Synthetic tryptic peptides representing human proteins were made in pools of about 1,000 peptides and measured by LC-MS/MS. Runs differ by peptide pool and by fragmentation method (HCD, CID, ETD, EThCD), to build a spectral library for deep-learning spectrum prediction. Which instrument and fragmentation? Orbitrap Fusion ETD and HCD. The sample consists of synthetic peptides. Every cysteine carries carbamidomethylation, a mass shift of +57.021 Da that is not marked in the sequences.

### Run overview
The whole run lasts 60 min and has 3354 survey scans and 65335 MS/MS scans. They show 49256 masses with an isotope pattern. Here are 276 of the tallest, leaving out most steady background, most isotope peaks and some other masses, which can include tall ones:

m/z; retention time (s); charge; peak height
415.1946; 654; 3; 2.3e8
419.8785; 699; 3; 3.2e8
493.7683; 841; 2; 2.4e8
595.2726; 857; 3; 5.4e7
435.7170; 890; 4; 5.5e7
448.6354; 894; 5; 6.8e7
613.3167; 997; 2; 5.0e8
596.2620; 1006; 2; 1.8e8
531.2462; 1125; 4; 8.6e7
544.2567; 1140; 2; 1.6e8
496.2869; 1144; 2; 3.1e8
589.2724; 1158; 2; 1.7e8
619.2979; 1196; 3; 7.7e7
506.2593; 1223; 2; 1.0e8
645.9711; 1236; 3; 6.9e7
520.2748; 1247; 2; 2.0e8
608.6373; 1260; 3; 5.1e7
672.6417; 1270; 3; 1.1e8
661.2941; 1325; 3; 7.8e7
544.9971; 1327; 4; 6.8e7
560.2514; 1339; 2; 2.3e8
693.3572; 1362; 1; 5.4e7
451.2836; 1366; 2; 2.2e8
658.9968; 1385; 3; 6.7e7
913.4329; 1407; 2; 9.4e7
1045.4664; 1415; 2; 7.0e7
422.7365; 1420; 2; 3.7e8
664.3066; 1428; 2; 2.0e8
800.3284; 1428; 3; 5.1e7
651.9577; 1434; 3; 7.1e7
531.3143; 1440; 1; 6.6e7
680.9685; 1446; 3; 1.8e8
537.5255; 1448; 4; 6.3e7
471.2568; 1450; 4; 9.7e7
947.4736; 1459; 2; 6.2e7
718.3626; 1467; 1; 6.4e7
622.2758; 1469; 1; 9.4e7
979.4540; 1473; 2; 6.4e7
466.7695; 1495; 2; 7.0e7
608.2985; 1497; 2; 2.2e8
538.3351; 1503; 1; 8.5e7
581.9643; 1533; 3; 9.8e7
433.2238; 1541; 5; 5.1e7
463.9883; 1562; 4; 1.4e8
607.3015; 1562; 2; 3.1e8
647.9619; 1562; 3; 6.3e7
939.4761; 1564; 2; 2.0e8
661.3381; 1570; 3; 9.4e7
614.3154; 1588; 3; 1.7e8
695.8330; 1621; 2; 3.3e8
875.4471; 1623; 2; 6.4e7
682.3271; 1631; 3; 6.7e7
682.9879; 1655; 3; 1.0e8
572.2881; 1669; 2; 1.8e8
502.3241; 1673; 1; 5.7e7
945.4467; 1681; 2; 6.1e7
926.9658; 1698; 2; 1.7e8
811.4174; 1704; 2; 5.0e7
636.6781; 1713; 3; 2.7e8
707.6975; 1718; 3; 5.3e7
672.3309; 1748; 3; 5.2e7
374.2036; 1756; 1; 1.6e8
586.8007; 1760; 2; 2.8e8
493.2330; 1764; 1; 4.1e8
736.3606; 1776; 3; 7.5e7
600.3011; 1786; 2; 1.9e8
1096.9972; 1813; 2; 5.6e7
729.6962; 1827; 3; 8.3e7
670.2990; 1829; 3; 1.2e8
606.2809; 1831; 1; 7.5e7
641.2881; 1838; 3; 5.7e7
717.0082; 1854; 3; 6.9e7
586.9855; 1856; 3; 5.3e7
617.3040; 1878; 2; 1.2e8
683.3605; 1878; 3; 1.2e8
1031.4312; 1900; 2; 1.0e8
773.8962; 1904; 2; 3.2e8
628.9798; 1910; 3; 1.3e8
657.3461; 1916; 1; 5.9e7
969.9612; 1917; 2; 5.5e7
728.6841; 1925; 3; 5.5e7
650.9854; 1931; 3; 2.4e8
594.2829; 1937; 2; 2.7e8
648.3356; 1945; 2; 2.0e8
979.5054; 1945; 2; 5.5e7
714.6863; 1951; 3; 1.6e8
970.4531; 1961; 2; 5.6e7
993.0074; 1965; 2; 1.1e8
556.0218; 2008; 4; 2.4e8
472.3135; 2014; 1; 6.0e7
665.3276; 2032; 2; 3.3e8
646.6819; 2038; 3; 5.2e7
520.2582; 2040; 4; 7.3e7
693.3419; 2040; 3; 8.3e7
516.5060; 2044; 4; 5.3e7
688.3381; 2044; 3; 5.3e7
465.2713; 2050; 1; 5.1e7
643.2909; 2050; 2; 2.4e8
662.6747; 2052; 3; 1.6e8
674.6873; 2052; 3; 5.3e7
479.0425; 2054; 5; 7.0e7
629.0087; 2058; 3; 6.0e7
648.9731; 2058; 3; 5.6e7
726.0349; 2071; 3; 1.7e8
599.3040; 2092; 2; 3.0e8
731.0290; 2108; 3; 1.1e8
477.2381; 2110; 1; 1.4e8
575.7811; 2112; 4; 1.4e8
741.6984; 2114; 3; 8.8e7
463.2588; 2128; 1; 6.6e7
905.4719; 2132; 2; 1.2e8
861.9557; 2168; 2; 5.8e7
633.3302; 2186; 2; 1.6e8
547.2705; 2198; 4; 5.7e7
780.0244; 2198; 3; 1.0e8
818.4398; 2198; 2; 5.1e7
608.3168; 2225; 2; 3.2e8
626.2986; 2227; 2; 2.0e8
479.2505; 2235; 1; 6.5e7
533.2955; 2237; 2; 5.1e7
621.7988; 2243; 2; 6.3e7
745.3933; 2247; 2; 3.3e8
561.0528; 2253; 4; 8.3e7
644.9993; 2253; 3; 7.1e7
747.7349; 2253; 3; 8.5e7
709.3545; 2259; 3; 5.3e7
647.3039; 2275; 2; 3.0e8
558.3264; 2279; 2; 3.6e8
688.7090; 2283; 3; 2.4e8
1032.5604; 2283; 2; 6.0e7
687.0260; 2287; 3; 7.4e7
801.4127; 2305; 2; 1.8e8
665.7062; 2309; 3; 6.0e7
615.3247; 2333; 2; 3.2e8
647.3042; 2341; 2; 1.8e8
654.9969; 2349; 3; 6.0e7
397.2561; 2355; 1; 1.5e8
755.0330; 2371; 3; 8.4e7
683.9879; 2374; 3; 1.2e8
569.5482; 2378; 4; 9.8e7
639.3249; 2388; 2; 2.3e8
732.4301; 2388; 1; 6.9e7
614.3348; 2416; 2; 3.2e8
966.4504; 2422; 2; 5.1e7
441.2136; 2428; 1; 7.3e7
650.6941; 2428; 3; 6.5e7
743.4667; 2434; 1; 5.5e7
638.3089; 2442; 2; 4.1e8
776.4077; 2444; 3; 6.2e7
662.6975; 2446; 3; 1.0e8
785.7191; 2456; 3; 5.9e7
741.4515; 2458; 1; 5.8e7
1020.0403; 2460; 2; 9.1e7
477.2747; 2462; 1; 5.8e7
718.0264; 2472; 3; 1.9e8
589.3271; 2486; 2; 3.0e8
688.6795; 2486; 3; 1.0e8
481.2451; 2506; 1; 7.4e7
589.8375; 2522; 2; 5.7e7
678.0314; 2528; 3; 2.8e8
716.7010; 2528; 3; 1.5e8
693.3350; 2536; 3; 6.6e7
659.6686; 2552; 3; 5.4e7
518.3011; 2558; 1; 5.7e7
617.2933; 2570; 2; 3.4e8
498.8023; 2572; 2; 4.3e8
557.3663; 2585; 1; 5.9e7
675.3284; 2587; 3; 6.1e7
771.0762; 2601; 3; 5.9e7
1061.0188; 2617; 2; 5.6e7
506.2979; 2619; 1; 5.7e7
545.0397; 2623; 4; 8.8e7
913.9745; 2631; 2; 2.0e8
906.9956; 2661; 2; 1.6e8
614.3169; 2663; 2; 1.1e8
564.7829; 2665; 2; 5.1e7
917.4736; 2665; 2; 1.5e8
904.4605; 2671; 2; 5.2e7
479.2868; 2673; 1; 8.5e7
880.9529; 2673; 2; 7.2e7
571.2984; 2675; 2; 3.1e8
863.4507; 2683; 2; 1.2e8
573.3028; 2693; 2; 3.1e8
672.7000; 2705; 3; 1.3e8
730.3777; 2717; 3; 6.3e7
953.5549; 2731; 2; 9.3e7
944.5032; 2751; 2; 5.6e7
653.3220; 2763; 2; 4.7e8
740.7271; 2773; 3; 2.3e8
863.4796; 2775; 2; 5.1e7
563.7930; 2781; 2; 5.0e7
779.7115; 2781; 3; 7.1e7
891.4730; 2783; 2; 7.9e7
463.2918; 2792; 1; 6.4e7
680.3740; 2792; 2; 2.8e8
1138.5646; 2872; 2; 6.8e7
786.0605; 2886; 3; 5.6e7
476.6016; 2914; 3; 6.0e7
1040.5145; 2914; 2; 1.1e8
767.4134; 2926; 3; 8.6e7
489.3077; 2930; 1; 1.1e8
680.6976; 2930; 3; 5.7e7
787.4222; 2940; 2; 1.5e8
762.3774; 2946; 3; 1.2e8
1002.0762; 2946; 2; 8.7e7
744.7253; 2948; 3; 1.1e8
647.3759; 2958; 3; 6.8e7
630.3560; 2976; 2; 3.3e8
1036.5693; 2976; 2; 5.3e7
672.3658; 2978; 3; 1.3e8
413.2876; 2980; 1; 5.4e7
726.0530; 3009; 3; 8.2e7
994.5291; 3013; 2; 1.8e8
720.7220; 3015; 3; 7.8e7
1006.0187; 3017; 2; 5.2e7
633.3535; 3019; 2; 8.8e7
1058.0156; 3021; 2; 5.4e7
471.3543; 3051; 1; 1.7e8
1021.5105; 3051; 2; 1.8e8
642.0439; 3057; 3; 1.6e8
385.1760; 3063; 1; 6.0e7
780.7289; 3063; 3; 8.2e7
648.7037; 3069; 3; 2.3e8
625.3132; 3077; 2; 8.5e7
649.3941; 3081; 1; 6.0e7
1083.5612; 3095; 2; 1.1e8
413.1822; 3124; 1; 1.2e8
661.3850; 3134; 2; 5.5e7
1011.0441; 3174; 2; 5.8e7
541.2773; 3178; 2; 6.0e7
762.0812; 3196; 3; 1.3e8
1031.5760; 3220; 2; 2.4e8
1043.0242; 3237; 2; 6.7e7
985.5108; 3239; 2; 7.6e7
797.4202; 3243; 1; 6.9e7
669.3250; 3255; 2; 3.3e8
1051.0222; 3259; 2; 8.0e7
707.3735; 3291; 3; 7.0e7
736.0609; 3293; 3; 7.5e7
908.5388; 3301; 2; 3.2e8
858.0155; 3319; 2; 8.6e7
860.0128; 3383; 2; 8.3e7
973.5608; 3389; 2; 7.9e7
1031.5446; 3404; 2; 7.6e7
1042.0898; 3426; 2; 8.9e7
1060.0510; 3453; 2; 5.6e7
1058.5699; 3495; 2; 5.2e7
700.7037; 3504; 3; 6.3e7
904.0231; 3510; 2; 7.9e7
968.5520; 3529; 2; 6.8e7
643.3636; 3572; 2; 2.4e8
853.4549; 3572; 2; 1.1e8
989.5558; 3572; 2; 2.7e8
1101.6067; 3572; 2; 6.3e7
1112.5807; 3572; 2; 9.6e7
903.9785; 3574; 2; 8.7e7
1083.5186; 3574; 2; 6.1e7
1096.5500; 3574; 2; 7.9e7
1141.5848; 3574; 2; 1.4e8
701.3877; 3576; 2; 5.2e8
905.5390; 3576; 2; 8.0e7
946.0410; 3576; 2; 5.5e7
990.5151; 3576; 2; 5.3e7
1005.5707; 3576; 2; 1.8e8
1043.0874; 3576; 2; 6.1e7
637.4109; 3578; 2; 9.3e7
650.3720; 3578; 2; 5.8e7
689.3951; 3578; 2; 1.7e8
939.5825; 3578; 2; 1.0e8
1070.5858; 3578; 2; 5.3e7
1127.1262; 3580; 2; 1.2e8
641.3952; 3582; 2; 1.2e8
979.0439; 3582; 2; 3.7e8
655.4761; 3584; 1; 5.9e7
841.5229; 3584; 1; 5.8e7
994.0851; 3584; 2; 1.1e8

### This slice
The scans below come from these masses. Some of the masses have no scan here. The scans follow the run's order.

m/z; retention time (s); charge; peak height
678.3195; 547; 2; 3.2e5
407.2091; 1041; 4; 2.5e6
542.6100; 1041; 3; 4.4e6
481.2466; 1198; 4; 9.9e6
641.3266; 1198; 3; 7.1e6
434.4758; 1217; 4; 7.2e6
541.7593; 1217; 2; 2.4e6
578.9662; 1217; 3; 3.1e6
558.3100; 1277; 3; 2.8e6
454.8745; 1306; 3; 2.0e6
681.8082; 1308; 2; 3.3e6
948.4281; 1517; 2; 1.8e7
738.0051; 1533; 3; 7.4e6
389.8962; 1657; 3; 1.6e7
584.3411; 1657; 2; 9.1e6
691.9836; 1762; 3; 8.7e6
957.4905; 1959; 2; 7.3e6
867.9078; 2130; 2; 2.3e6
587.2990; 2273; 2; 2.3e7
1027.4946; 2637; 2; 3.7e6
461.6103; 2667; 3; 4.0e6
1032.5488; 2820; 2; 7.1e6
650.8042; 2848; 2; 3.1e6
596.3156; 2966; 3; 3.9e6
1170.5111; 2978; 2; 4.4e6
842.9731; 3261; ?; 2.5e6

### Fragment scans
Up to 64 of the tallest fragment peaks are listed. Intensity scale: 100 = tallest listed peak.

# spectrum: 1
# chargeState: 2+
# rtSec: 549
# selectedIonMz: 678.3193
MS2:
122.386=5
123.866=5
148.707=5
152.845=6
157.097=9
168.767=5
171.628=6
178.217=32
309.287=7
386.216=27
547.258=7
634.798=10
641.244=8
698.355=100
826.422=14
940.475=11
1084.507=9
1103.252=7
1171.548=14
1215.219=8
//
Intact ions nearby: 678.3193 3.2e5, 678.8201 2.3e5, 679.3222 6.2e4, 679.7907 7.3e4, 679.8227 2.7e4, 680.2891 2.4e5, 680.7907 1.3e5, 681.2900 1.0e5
Labelled peaks:
y3	386.216
y6	698.355
y7	826.422
y8	940.475
y10	1084.507
y11	1171.548
y12 2+	634.798
b7-NH3	641.244
a2	157.097
Peptide call: SPSGSNQPTNPNR
Probability: 0.99

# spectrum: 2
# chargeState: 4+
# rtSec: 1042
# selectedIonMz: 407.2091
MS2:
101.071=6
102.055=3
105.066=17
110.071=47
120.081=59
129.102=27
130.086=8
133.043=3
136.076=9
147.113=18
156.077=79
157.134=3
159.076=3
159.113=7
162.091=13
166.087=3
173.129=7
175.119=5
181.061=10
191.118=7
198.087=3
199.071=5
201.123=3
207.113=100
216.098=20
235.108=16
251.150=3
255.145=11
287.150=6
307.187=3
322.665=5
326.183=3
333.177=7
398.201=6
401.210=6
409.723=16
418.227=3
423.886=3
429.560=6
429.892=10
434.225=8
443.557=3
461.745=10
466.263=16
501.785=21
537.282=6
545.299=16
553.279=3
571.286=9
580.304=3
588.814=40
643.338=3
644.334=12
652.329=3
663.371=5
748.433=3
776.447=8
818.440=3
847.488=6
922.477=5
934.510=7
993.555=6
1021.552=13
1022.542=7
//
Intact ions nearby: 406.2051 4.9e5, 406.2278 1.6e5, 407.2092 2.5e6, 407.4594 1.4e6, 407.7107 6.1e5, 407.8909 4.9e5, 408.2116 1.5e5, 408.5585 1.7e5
Labelled peaks:
y1	156.077
y2	255.145
y3	326.183
y7	818.440
y7 2+	409.723
y8 2+	466.263
y9 2+	501.785
y10 2+	545.299
y11 2+	588.814
b2	235.108
y7-NH3 2+	401.210
y11-NH3 2+	580.304
y12-NH3 2+	644.334
a2	207.113
int SA	159.076
int SQ-H2O	198.087
int SQ	216.098
Q immonium	101.071
H immonium	110.071
F immonium	120.081
Peptide call: SFSQSSALARHQAVH
Probability: 0.99

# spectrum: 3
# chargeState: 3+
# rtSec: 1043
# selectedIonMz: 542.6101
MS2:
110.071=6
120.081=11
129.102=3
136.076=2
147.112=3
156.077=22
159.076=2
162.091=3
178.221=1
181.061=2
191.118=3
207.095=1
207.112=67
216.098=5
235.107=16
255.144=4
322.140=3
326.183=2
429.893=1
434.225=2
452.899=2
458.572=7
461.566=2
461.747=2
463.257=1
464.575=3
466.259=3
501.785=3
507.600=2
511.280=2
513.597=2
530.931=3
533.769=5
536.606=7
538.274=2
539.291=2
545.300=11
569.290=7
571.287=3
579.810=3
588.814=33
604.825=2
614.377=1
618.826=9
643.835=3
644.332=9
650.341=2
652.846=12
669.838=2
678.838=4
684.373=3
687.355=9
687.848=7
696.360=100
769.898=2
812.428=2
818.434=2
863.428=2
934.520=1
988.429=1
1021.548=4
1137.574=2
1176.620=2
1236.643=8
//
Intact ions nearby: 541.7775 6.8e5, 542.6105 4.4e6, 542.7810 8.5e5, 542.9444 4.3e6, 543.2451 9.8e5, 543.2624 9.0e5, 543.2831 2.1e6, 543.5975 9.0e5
Same neutral mass as scan 2, in a different charge state and at about the same time. Recurring here: that scan's y1, y2, y3, y7, y8 2+, y9 2+, y10 2+ and y11 2+.
Labelled peaks:
y1	156.077
y2	255.144
y3	326.183
y7	818.434
y8 2+	466.259
y9 2+	501.785
y10 2+	545.300
y11	1176.620
y11 2+	588.814
y12 2+	652.846
y13 2+	696.360
y13 3+	464.575
y14 2+	769.898
y14 3+	513.597
b2	235.107
b3	322.140
y11-H2O 2+	579.810
y12-H2O 2+	643.835
y12-NH3 2+	644.332
y13-H2O 2+	687.355
y13-NH3 2+	687.848
a2	207.112
precursor-H2O 3+	536.606
int SA	159.076
int SQ	216.098
H immonium	110.071
F immonium	120.081
Peptide call: SFSQSSALARHQAVH
Probability: 0.99

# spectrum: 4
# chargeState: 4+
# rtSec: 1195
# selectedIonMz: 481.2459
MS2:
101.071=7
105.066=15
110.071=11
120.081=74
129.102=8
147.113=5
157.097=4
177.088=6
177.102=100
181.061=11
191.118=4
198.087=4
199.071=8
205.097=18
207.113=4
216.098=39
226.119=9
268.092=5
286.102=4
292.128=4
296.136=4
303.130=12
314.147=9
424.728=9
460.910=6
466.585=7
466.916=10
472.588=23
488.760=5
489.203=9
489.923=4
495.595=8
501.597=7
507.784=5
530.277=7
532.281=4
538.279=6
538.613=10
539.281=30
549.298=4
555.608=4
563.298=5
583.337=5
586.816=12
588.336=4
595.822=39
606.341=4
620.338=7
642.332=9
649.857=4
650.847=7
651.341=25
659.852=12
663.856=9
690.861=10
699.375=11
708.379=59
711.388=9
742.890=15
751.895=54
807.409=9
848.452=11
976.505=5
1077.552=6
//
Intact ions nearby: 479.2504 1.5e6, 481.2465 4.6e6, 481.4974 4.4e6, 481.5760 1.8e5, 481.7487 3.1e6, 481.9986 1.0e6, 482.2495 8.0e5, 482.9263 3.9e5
Labelled peaks:
y2	177.088
y3	314.147
y5	583.337
y6	711.388
y7	848.452
y7 2+	424.728
y8	976.505
y8 2+	488.760
y9	1077.552
y9 2+	539.281
y10 2+	595.822
y11 2+	659.852
y12 2+	708.379
y12 3+	472.588
y13 2+	751.895
y13 3+	501.597
b2	205.097
b3	292.128
y3-H2O	296.136
y9-H2O 2+	530.277
y10-H2O 2+	586.816
y11-H2O 2+	650.847
y11-NH3 2+	651.341
y12-H2O 2+	699.375
y13-H2O 2+	742.890
y14-NH3 2+	807.409
b5-H2O	489.203
a2	177.102
int SQ-H2O	198.087
int SQ	216.098
int PQ	226.119
int SQS	303.130
Q immonium	101.071
H immonium	110.071
F immonium	120.081
Peptide call: GFSQSPQLTQHQRIHTG
Probability: 0.99

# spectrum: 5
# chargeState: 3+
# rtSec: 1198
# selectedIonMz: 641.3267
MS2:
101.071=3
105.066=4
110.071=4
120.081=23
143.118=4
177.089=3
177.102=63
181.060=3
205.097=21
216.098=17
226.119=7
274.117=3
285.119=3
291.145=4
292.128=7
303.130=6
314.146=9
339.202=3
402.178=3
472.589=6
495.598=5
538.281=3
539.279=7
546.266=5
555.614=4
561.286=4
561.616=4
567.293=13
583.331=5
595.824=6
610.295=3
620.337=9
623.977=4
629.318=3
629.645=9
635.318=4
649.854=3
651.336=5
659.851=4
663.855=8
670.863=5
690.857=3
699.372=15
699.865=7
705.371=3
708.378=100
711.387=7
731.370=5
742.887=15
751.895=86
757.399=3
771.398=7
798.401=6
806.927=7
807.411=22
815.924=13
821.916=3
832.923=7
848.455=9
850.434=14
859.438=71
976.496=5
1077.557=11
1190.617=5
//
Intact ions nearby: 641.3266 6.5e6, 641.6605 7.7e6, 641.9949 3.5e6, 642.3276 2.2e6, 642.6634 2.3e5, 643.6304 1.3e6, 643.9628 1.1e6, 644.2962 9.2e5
The same neutral mass as scan 4, in a different charge state and at about the same time. The peaks in common include scan 4's y7, y8, y9, y9 2+, y10 2+, y11 2+, y12 2+ and y13 2+.
Labelled peaks:
y2	177.089
y3	314.146
y5	583.331
y6	711.387
y7	848.455
y8	976.496
y9	1077.557
y9 2+	539.279
y10 2+	595.824
y11 2+	659.851
y12 2+	708.378
y13 2+	751.895
y14 2+	815.924
y15 2+	859.438
b2	205.097
b3	292.128
y11-NH3 2+	651.336
y12-H2O 2+	699.372
y12-NH3 2+	699.865
y13-H2O 2+	742.887
y14-H2O 2+	806.927
y14-NH3 2+	807.411
y15-H2O 2+	850.434
b3-H2O	274.117
b4-H2O	402.178
a2	177.102
precursor-H2O 3+	635.318
int SQ	216.098
int PQ	226.119
int SQS-H2O	285.119
int SQS	303.130
int PQL	339.202
int PQLTQH	705.371
Q immonium	101.071
H immonium	110.071
F immonium	120.081
Peptide call: GFSQSPQLTQHQRIHTG
Probability: 0.99

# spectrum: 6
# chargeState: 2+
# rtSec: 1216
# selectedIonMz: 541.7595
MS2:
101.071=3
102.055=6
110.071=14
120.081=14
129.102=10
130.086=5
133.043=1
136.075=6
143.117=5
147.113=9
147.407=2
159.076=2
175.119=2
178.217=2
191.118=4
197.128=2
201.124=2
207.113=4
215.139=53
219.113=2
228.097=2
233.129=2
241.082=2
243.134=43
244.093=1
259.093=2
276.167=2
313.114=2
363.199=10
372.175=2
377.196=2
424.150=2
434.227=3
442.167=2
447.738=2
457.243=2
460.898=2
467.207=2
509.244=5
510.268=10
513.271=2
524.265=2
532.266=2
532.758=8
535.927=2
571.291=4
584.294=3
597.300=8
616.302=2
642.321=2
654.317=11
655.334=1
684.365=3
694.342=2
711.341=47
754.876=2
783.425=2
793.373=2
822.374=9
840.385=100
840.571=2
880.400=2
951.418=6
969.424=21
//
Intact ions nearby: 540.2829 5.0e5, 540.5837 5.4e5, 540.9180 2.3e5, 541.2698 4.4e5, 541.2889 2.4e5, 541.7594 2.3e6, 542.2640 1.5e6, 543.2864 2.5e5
Labelled peaks:
y1	175.119
y2	276.167
y3	363.199
y4	510.268
y5	597.300
y6	654.317
y7	711.341
y8	840.385
y9	969.424
b2	243.134
b3	372.175
y8-H2O	822.374
y9-H2O	951.418
a2	215.139
precursor-H2O 2+	532.758
int EE-H2O	241.082
int EGG	244.093
int EE	259.093
E immonium	102.055
F immonium	120.081
Peptide call: LEEGGSFSTR
Probability: 0.99

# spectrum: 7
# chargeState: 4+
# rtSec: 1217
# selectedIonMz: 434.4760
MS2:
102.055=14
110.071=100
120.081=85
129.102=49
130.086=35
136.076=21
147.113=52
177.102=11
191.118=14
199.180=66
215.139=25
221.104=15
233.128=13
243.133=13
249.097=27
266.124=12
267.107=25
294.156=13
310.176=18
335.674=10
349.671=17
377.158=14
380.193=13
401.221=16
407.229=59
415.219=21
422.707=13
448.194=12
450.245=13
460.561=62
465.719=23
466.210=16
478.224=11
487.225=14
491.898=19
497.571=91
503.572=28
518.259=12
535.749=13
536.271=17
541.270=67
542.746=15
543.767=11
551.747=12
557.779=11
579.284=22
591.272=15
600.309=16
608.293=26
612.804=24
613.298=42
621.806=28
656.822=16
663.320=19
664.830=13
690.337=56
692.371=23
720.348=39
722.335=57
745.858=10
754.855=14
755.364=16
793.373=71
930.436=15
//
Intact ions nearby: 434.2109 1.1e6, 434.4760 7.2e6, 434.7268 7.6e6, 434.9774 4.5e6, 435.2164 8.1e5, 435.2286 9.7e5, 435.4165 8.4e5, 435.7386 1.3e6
Labelled peaks:
y1	147.113
y2	310.176
y3	407.229
y4	536.271
y6	722.335
y7	793.373
y8	930.436
y8 2+	465.719
y10 2+	557.779
y11 2+	621.806
y12 2+	690.337
y12 3+	460.561
y13 2+	754.855
y13 3+	503.572
y14 3+	541.270
b6	692.371
b11 2+	600.309
b12 2+	664.830
y1-H2O	129.102
y1-NH3	130.086
y4-H2O	518.259
y11-H2O 2+	612.804
y11-NH3 2+	613.298
y13-H2O 2+	745.858
a2	199.180
int IE-CO	215.139
int IE	243.133
int EH-H2O	249.097
int HQ	266.124
int EH	267.107
int IEH	380.193
int HQAL	450.245
int EHQA	466.210
E immonium	102.055
H immonium	110.071
Y immonium	136.076
y13 2+ 13C	755.364
Peptide call: LIEHQALHAGEEPYK
Probability: 0.99

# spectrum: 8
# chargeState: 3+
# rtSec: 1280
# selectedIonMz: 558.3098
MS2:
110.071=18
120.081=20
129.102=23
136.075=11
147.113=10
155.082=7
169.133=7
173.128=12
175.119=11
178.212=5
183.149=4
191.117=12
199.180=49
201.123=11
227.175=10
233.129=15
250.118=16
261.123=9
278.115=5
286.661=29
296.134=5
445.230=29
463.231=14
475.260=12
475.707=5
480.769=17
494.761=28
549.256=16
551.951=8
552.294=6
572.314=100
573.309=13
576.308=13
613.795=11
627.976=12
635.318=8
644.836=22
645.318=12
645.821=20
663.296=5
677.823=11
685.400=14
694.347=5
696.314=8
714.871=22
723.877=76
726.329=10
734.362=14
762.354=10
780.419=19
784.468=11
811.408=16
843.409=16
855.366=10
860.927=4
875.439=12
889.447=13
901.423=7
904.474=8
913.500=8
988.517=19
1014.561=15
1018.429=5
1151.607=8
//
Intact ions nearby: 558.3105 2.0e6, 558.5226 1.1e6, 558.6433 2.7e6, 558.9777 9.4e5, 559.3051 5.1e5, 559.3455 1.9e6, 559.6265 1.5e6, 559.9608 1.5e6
Labelled peaks:
y1	175.119
y4	475.260
y5	572.314
y5 2+	286.661
y6	685.400
y7	784.468
y8	913.500
y9	1014.561
y10	1151.607
y10 2+	576.308
y11 2+	644.836
y13 2+	723.877
y14 2+	780.419
b2	227.175
b8	889.447
b8 2+	445.230
b9	988.517
b9 2+	494.761
y13-H2O 2+	714.871
a2	199.180
precursor-H2O 3+	552.294
int IS-CO	173.128
int IS	201.123
int SAH	296.134
H immonium	110.071
y5 13C	573.309
Peptide call: LISAHHTEVLPTAQR
Probability: 0.99

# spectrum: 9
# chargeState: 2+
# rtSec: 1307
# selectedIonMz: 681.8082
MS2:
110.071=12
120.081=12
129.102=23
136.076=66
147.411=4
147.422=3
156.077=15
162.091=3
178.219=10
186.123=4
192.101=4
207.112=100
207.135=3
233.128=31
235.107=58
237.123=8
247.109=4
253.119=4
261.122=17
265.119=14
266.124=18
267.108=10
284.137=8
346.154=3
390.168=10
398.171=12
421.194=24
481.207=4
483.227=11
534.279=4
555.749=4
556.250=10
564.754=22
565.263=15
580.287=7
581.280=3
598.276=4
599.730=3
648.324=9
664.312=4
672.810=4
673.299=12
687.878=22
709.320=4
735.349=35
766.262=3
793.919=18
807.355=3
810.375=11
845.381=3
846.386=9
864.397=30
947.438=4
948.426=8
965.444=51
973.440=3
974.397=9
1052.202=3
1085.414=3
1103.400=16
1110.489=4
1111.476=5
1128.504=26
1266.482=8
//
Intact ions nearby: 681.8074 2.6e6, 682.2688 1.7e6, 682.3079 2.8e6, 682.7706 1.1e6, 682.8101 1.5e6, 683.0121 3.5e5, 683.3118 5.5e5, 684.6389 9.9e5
Labelled peaks:
y1	156.077
y2	284.137
y3	421.194
y4	534.279
y5	648.324
y6	735.349
y7	864.397
y8	965.444
y8 2+	483.227
y9	1128.504
y9 2+	564.754
b2	235.107
b3	398.171
y2-H2O	266.124
y2-NH3	267.108
y7-H2O	846.386
y8-H2O	947.438
y8-NH3	948.426
y9-H2O	1110.489
y9-NH3	1111.476
y9-H2O 2+	555.749
y9-NH3 2+	556.250
b4-H2O	481.207
a2	207.112
precursor-H2O 2+	672.810
precursor-NH3 2+	673.299
int YT-CO	237.123
int YT-H2O	247.109
int YT	265.119
H immonium	110.071
F immonium	120.081
Y immonium	136.076
y9 2+ 13C	565.263
Peptide call: SFYTESNLHQH
Probability: 0.99

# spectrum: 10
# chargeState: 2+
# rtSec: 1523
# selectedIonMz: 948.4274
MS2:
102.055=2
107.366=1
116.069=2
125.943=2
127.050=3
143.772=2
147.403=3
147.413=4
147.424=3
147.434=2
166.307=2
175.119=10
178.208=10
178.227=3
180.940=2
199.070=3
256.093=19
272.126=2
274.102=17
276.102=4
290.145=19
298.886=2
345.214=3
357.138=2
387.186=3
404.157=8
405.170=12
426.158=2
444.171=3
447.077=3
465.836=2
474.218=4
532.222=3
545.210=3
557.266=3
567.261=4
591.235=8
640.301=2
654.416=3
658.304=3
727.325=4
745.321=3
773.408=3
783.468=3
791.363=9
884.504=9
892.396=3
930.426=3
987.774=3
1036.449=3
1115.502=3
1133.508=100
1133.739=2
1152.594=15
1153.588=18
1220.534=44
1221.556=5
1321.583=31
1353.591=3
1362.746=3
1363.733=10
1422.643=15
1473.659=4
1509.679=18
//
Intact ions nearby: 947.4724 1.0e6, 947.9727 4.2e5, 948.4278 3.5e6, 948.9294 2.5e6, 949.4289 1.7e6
Labelled peaks:
y1	175.119
y2	290.145
y3	405.170
y5	591.235
y8	892.396
y10	1036.449
y11	1133.508
y11 2+	567.261
y12	1220.534
y13	1321.583
y14	1422.643
y15	1509.679
b3	274.102
b4	387.186
b5	474.218
y11-H2O	1115.502
b2-H2O	127.050
b3-H2O	256.093
b7-H2O	658.304
b16-H2O	1473.659
int SPS	272.126
E immonium	102.055
y12 13C	1221.556
Peptide call: GSELSTTSPSGTSLADDDR
Probability: 0.99

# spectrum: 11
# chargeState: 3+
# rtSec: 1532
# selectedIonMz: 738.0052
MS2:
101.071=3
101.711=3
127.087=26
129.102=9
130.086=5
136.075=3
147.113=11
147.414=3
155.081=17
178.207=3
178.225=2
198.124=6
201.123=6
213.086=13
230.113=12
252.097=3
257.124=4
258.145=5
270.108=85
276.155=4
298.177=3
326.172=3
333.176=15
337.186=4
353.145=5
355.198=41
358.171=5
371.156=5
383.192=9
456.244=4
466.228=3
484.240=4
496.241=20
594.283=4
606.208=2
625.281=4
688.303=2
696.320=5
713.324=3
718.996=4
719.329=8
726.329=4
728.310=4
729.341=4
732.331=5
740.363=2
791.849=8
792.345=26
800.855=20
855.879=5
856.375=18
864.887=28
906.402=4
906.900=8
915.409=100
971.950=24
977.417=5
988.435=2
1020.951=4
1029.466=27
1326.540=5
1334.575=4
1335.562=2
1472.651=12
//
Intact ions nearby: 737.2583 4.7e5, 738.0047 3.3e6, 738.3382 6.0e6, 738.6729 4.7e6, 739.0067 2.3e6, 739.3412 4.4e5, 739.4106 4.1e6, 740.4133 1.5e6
Labelled peaks:
y1	147.113
y2	276.155
y3	333.176
y4	496.241
y5	625.281
y6	696.320
y11 2+	688.303
y12	1472.651
y13 2+	800.855
y14 2+	864.887
y15 2+	915.409
y16 2+	971.950
y17 2+	1029.466
y18 3+	718.996
b2	155.081
b3	270.108
b4	383.192
b5	484.240
b7	740.363
y1-H2O	129.102
y1-NH3	130.086
y2-H2O	258.145
y12-NH3 2+	728.310
y13-H2O 2+	791.849
y13-NH3 2+	792.345
y14-H2O 2+	855.879
y14-NH3 2+	856.375
y15-H2O 2+	906.402
y15-NH3 2+	906.900
y17-NH3 2+	1020.951
b3-H2O	252.097
b5-H2O	466.228
b6-H2O	594.283
a2	127.087
a4	355.198
a5	456.244
precursor-NH3 3+	732.331
int PD	213.086
int TQ	230.113
int QQ	257.124
int PDI	326.172
int TQQ	358.171
Q immonium	101.071
Y immonium	136.075
y18 3+ 13C	719.329
Peptide call: GPDITQQPCARYEAEYGEK
Probability: 0.99

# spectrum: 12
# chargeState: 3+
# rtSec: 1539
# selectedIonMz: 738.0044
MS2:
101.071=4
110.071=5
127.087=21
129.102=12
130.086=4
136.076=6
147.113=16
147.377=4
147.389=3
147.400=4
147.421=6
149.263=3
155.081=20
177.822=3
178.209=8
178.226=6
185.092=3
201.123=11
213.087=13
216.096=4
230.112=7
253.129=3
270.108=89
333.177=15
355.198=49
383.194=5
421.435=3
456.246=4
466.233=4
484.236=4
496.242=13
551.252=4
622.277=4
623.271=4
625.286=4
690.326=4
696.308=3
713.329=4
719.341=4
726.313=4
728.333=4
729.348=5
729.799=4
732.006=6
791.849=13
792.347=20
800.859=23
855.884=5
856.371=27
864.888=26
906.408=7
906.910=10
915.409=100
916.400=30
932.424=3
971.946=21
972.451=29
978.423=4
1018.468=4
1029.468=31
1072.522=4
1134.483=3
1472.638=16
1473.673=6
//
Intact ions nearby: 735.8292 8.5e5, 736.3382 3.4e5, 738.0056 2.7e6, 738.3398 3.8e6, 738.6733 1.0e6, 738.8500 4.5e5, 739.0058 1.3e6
The same precursor as scan 11 and at about the same time. Recurring here: that scan's y5, y6, y12, y13 2+, y14 2+, y15 2+, y16 2+ and y17 2+.
Labelled peaks:
y1	147.113
y3	333.177
y4	496.242
y5	625.286
y6	696.308
y12	1472.638
y13 2+	800.859
y14 2+	864.888
y15 2+	915.409
y16 2+	971.946
y17 2+	1029.468
b2	155.081
b3	270.108
b4	383.194
b5	484.236
y1-H2O	129.102
y1-NH3	130.086
y13-H2O 2+	791.849
y13-NH3 2+	792.347
y14-H2O 2+	855.884
y14-NH3 2+	856.371
y15-H2O 2+	906.408
y15-NH3 2+	906.910
b5-H2O	466.233
a2	127.087
a4	355.198
a5	456.246
precursor-H2O 3+	732.006
int PD-CO	185.092
int PD	213.087
int TQ	230.112
Q immonium	101.071
Y immonium	136.076
y16 2+ 13C	972.451
Peptide call: GPDITQQPCARYEAEYGEK
Probability: 0.99

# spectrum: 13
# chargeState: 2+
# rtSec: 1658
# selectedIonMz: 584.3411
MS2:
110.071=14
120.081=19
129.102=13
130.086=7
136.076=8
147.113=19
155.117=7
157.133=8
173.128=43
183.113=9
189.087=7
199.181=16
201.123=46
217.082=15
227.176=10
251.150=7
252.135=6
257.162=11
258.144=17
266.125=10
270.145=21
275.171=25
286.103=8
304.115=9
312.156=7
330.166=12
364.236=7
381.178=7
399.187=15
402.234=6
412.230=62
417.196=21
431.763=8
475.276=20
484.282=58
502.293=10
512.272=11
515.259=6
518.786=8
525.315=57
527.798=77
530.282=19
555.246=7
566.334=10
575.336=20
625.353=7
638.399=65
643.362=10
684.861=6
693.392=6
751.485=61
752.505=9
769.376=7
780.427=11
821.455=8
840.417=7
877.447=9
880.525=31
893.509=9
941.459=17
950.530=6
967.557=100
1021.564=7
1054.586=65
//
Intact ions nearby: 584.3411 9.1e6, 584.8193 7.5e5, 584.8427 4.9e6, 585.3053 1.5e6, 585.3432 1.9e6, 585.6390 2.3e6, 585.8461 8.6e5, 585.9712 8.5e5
Labelled peaks:
y1	147.113
y2	275.171
y3	412.230
y4	525.315
y5	638.399
y6	751.485
y7	880.525
y8	967.557
y8 2+	484.282
y9	1054.586
y9 2+	527.798
b2	201.123
b4	417.196
b5	530.282
b6	643.362
b8	893.509
b9	1021.564
y1-H2O	129.102
y1-NH3	130.086
y2-H2O	257.162
y2-NH3	258.144
y7-H2O 2+	431.763
y8-NH3	950.530
y8-H2O 2+	475.276
b2-H2O	183.113
b3-H2O	270.145
b4-H2O	399.187
b5-H2O	512.272
b6-H2O	625.353
a2	173.128
a5	502.293
precursor-H2O 2+	575.336
int SE-CO	189.087
int LL-CO	199.181
int SE	217.082
int LL	227.176
int LH	251.150
int HQ	266.125
int SSE-H2O	286.103
int SSE	304.115
int SEL-H2O	312.156
int SEL	330.166
int LLH	364.236
H immonium	110.071
Peptide call: LSSELLLHQK
Probability: 0.99

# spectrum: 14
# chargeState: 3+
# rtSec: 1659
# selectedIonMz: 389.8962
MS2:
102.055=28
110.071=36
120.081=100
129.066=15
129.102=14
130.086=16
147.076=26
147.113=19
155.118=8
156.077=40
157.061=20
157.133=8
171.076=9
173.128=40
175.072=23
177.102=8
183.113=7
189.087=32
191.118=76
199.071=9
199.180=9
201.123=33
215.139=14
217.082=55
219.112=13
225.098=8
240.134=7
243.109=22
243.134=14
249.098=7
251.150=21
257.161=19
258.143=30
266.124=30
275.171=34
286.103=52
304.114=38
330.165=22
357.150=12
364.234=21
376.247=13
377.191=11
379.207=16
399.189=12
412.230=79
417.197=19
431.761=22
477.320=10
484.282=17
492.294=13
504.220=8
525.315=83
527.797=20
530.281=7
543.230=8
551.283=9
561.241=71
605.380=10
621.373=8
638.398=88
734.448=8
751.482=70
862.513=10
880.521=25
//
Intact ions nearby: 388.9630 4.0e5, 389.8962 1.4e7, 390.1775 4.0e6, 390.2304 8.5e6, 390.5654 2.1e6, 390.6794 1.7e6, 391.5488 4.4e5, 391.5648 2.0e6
Same neutral mass as scan 13, at another charge and at about the same time. Recurring here: that scan's y2, y3, y4, y5, y6, y7, y8 2+ and y9 2+.
Labelled peaks:
y1	147.113
y2	275.171
y3	412.230
y4	525.315
y5	638.398
y6	751.482
y6 2+	376.247
y7	880.521
y8 2+	484.282
y9 2+	527.797
b2	201.123
b4	417.197
b5	530.281
y1-H2O	129.102
y1-NH3	130.086
y2-H2O	257.161
y2-NH3	258.143
y5-NH3	621.373
y7-H2O	862.513
y7-H2O 2+	431.761
b2-H2O	183.113
b4-H2O	399.189
a2	173.128
int SS-CO	147.076
int SS-H2O	157.061
int SS	175.072
int SE-CO	189.087
int SE-H2O	199.071
int EL-CO	215.139
int SE	217.082
int EL	243.134
int LH	251.150
int HQ	266.124
int SSE-H2O	286.103
int SSE	304.114
int SEL	330.165
int LLH	364.234
int LHQ	379.207
int LLLH	477.320
int LLHQ	492.294
E immonium	102.055
H immonium	110.071
Peptide call: LSSELLLHQK
Probability: 0.99

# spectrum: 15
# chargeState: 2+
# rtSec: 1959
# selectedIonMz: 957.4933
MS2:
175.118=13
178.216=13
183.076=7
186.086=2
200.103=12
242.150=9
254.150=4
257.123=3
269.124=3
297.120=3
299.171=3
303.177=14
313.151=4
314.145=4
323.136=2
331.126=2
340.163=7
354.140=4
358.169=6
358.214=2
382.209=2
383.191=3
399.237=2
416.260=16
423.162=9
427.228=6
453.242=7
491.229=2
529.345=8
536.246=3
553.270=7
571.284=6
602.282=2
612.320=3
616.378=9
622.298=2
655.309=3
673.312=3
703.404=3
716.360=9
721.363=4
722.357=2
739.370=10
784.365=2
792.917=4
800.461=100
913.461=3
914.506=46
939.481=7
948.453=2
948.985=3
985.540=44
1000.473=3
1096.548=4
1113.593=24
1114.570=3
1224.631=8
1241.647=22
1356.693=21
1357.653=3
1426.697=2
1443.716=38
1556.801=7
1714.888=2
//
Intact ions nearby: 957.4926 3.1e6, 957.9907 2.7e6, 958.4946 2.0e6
Labelled peaks:
y1	175.118
y2	303.177
y3	416.260
y4	529.345
y5	616.378
y6	703.404
y7	800.461
y8	914.506
y9	985.540
y10	1113.593
y11	1241.647
y12	1356.693
y13	1443.716
y13 2+	722.357
y14	1556.801
y16	1714.888
b2	200.103
b3	257.123
b4	358.169
b7	673.312
b10	1000.473
y3-NH3	399.237
y11-NH3	1224.631
y11-H2O 2+	612.320
y13-NH3	1426.697
y17-NH3 2+	913.461
b2-NH3	183.076
b4-H2O	340.163
b5-H2O	453.242
b7-H2O	655.309
precursor-NH3 2+	948.985
int QG	186.086
int LQ	242.150
int QAN	314.145
int SDQ	331.126
Peptide call: AQGTLSDQQANPSSLLQR
Probability: 0.90

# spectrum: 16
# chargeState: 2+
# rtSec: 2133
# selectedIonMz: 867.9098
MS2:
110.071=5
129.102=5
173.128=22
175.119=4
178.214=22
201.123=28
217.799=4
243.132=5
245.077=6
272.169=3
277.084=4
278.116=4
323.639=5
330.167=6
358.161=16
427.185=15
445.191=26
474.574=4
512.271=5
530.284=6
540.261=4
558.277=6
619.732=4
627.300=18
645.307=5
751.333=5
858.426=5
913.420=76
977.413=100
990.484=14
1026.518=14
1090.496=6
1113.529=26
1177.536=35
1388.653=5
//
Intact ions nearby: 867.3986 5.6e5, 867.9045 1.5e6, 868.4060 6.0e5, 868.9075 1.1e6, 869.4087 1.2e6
Labelled peaks:
y1	175.119
y2	272.169
y6	751.333
y8	977.413
y9	1090.496
y10	1177.536
b2	201.123
b3	330.167
b4	445.191
b5	558.277
b6	645.307
y8-CH4SO	913.420
y10-CH4SO	1113.529
b4-H2O	427.185
b5-H2O	540.261
b6-H2O	627.300
a2	173.128
a5	530.284
int IE	243.132
int ED	245.077
int IED	358.161
Peptide call: SIEDISLPECTAM(+15.99)PR
Probability: 0.99

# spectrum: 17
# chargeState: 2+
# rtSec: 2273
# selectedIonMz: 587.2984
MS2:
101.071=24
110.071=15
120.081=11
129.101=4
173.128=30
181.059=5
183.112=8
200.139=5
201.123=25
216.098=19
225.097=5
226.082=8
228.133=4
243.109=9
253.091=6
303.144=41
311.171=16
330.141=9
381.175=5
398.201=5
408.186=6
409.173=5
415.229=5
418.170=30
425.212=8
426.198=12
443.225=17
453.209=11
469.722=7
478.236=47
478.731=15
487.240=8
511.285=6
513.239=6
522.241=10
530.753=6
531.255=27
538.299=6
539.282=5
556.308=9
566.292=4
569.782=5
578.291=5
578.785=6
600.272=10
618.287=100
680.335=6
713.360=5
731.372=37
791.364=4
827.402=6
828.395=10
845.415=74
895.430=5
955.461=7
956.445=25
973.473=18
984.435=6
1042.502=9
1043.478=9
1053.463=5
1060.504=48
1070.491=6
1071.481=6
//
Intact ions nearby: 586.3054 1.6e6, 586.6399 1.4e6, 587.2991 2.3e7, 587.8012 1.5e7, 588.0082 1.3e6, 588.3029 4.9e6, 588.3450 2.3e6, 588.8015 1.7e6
Labelled peaks:
y2	303.144
y3	418.170
y4	531.255
y5	618.287
y6	731.372
y7	845.415
y8	973.473
y8 2+	487.240
y9	1060.504
y9 2+	530.753
b2	201.123
b4	443.225
b5	556.308
y4-H2O	513.239
y5-H2O	600.272
y6-H2O	713.360
y7-H2O	827.402
y7-NH3	828.395
y8-H2O	955.461
y8-NH3	956.445
y8-H2O 2+	478.236
y8-NH3 2+	478.731
y9-H2O	1042.502
y9-NH3	1043.478
y9-NH3 2+	522.241
b2-H2O	183.112
b3-H2O	311.171
b4-H2O	425.212
b4-NH3	426.198
b5-H2O	538.299
b5-NH3	539.282
a2	173.128
a4	415.229
precursor-H2O 2+	578.291
precursor-NH3 2+	578.785
int NL-CO	200.139
int SQ	216.098
int DH-CO	225.097
int NL	228.133
int QN	243.109
int DH	253.091
int SQN	330.141
int SLDH	453.209
Q immonium	101.071
H immonium	110.071
F immonium	120.081
Peptide call: LSQNLSLDHF
Probability: 0.99

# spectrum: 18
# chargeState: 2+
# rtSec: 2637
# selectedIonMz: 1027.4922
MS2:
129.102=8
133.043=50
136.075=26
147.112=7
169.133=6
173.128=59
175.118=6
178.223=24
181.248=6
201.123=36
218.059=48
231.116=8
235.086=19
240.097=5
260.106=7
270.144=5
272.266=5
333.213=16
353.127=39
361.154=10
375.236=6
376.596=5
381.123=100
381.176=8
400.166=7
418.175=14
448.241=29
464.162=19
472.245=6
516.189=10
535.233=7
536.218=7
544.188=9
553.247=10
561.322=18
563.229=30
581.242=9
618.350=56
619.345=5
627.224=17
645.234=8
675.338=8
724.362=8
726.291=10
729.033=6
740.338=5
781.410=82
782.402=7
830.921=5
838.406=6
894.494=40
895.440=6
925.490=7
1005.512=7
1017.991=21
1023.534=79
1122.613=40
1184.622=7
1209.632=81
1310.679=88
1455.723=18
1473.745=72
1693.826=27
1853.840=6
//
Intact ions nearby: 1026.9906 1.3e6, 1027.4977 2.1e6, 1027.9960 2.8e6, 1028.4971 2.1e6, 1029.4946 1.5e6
Labelled peaks:
y1	147.112
y3	333.213
y4	448.241
y5	561.322
y6	618.350
y7	781.410
y8	894.494
y9	1023.534
y10	1122.613
y11	1209.632
y12	1310.679
y13	1473.745
y15	1693.826
y16	1853.840
b2	201.123
b3	361.154
b4	418.175
b5	581.242
y1-H2O	129.102
y9-H2O	1005.512
y13-H2O	1455.723
y15-H2O 2+	838.406
b4-H2O	400.166
b5-H2O	563.229
b6-H2O	726.291
a2	173.128
a5	553.247
int CG	218.059
int VC	260.106
int CGY	381.123
int CGYY	544.188
C(cam) immonium	133.043
Y immonium	136.075
y6 13C	619.345
y7 13C	782.402
Peptide call: TVCGYYTSVEIYGLDSVK
Probability: 0.99

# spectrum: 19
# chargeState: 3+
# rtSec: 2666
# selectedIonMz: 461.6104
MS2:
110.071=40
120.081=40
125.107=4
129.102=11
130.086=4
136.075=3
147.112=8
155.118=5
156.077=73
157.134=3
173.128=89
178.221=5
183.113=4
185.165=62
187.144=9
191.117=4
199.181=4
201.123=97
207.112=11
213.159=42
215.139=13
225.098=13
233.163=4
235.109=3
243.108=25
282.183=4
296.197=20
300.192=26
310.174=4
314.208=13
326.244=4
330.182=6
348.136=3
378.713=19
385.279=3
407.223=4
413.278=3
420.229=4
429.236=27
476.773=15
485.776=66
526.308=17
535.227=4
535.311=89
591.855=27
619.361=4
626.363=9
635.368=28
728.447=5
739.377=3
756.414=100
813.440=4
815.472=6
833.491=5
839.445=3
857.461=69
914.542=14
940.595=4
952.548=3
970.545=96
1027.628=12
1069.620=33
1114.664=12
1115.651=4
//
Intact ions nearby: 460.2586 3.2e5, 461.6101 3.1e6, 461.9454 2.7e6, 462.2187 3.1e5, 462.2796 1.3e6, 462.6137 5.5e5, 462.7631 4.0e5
Labelled peaks:
y1	156.077
y2	243.108
y5 2+	330.182
y6	756.414
y6 2+	378.713
y7	857.461
y7 2+	429.236
y8	970.545
y8 2+	485.776
y9	1069.620
y9 2+	535.311
y10 2+	591.855
y11 2+	635.368
b2	201.123
b3	314.208
b4	413.278
b9	1027.628
y2-H2O	225.098
y7-H2O	839.445
y7-H2O 2+	420.229
y8-H2O 2+	476.773
y9-H2O 2+	526.308
y11-H2O 2+	626.363
b2-H2O	183.113
b3-H2O	296.197
a2	173.128
a4	385.279
int IV-CO	185.165
int LT-CO	187.144
int IV	213.159
int LT	215.139
int SIV-H2O	282.183
int SIV	300.192
int IVL	326.244
H immonium	110.071
F immonium	120.081
Peptide call: LSIVLTPRFLSH
Probability: 0.99

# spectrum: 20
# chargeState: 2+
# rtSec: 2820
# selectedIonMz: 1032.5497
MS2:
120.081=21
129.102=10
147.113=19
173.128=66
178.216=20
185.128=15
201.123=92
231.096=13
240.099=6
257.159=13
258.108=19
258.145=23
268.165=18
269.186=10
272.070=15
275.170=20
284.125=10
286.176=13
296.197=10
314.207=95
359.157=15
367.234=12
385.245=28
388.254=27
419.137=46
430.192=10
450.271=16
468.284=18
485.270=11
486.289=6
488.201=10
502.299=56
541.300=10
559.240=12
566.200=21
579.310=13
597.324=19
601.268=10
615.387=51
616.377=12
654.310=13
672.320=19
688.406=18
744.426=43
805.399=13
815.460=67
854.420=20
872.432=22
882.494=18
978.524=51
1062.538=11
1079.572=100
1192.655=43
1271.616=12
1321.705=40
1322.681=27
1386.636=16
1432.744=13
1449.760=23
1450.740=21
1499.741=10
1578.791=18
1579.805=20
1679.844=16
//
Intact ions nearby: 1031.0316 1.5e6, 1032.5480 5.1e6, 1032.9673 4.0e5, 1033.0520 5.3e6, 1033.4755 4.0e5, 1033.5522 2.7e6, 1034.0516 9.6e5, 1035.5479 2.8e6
Labelled peaks:
y1	147.113
y2	275.170
y3	388.254
y4	502.299
y5	615.387
y6	744.426
y7	815.460
y8	978.524
y9	1079.572
y10	1192.655
y11	1321.705
y13	1578.791
y14	1679.844
b2	201.123
b3	314.207
b4	385.245
b5	486.289
b8	872.432
y1-H2O	129.102
y2-H2O	257.159
y2-NH3	258.145
y4-NH3	485.270
y9-NH3	1062.538
y12-NH3	1432.744
b3-H2O	296.197
b4-H2O	367.234
b5-H2O	468.284
b6-H2O	597.324
b8-H2O	854.420
a2	173.128
int LA	185.128
int TE	231.096
int EQ-H2O	240.099
int EQ	258.108
int LAT-H2O	268.165
int LAT	286.176
int TEQ	359.157
int ATEQ	430.192
int TEQE	488.201
y13 13C	1579.805
Peptide call: SILATEQEITYAELNLQK
Probability: 0.99

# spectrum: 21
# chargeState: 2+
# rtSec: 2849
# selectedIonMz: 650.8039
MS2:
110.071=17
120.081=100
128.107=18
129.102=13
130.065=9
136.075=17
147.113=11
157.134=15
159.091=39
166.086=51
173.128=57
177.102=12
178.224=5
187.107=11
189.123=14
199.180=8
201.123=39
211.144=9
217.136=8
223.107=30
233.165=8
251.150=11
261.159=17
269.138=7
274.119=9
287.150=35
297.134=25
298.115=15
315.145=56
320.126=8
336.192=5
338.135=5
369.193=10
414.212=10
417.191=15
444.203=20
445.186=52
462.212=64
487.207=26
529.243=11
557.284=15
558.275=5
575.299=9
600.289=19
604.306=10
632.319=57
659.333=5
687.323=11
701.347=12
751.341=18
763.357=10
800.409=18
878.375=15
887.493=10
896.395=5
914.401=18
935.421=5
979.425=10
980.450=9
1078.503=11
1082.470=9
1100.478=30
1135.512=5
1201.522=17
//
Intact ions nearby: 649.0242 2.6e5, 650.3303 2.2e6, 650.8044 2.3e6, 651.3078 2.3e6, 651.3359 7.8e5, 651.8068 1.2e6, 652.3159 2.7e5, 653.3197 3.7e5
Labelled peaks:
y1	166.086
y2	223.107
y3	338.135
y6	751.341
y7	914.401
y8	1100.478
y9	1201.522
b2	201.123
b5	687.323
b6	800.409
b8	1078.503
b9	1135.512
y3-H2O	320.126
y7-H2O	896.395
y8-H2O	1082.470
b3-H2O	369.193
a2	173.128
a5	659.333
int HL	251.150
int YHL	414.212
int WYH	487.207
int HLYD	529.243
int WYHL	600.289
H immonium	110.071
F immonium	120.081
Y immonium	136.075
W immonium	159.091
Peptide call: VTWYHLYDGF
Probability: 0.99

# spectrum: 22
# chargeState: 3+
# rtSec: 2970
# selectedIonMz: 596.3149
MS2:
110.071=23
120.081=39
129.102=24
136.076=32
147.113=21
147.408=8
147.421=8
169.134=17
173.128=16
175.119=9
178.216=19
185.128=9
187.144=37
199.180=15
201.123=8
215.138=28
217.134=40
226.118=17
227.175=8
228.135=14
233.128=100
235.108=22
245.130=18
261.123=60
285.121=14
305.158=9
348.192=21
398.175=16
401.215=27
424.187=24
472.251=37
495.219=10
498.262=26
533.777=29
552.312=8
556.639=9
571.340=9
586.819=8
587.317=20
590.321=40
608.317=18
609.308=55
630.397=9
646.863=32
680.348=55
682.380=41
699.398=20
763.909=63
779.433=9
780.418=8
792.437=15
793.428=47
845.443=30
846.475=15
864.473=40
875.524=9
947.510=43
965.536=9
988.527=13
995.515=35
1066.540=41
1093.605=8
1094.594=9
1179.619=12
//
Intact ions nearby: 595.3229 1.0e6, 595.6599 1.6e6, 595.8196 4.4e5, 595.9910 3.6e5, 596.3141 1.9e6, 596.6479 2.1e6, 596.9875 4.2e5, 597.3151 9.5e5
Labelled peaks:
y5	608.317
b2	215.138
b9	1066.540
b9 2+	533.777
b10	1179.619
b10 2+	590.321
a2	187.144
F immonium	120.081
Y immonium	136.076
Peptide call: LTVENYKAM(+15.99)LDFLLT
Probability: 0.45
Alternative assignments: something else (0.55)

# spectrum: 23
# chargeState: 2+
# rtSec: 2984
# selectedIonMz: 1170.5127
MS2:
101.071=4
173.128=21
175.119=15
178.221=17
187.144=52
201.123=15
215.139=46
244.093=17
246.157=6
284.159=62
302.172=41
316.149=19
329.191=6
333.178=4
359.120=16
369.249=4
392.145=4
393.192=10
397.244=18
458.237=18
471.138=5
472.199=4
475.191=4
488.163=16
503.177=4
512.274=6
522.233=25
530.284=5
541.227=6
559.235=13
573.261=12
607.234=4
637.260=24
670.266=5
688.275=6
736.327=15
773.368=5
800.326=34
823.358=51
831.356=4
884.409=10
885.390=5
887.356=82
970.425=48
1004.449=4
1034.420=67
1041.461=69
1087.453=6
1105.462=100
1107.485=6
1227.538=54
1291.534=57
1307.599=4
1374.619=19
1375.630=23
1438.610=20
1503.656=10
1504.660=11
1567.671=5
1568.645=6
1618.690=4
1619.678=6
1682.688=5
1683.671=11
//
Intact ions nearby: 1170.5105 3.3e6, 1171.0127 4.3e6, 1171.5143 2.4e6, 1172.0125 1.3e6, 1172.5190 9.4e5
Labelled peaks:
y1	175.119
y2	246.157
y3	393.192
y4	522.233
y5	637.260
y6	800.326
y7	887.356
y8	1034.420
y9	1105.462
y10	1291.534
y11	1438.610
y13	1682.688
b2	215.139
b3	302.172
b5	530.284
b7	773.368
y3-CH4SO	329.191
y4-CH4SO	458.237
y5-CH4SO	573.261
y6-CH4SO	736.327
y7-CH4SO	823.358
y8-CH4SO	970.425
y9-CH4SO	1041.461
y9-H2O	1087.453
y10-CH4SO	1227.538
y11-CH4SO	1374.619
y12-CH4SO	1503.656
y13-CH4SO	1618.690
b3-H2O	284.159
b4-H2O	397.244
b5-H2O	512.274
b8-H2O	884.409
b8-NH3	885.390
a2	187.144
int LS-CO	173.128
int LS	201.123
int DQ	244.093
int SID	316.149
int DQD	359.120
int DEF	392.145
int IDQD	472.199
int DQDE	488.163
Q immonium	101.071
y11-CH4SO 13C	1375.630
y12-CH4SO 13C	1504.660
y13-CH4SO 13C	1619.678
Peptide call: TLSIDQDEFWAFSYDEM(+15.99)AR
Probability: 0.99

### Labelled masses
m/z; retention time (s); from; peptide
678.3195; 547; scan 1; SPSGSNQPTNPNR
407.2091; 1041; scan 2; SFSQSSALARHQAVH
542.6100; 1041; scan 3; SFSQSSALARHQAVH
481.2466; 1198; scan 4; GFSQSPQLTQHQRIHTG
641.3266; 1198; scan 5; GFSQSPQLTQHQRIHTG
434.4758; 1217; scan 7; LIEHQALHAGEEPYK
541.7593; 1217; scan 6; LEEGGSFSTR
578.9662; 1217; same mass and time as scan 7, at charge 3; LIEHQALHAGEEPYK
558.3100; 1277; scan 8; LISAHHTEVLPTAQR
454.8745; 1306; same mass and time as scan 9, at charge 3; SFYTESNLHQH
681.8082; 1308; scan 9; SFYTESNLHQH
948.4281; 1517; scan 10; GSELSTTSPSGTSLADDDR
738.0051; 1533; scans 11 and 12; GPDITQQPCARYEAEYGEK
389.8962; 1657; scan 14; LSSELLLHQK
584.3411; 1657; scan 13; LSSELLLHQK
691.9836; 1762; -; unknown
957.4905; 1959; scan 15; AQGTLSDQQANPSSLLQR
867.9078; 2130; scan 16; SIEDISLPECTAM(+15.99)PR
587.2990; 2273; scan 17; LSQNLSLDHF
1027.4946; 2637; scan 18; TVCGYYTSVEIYGLDSVK
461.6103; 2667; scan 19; LSIVLTPRFLSH
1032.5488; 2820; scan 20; SILATEQEITYAELNLQK
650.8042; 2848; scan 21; VTWYHLYDGF
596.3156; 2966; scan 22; LTVENYKAM(+15.99)LDFLLT (only a guess)
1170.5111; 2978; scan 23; TLSIDQDEFWAFSYDEM(+15.99)AR
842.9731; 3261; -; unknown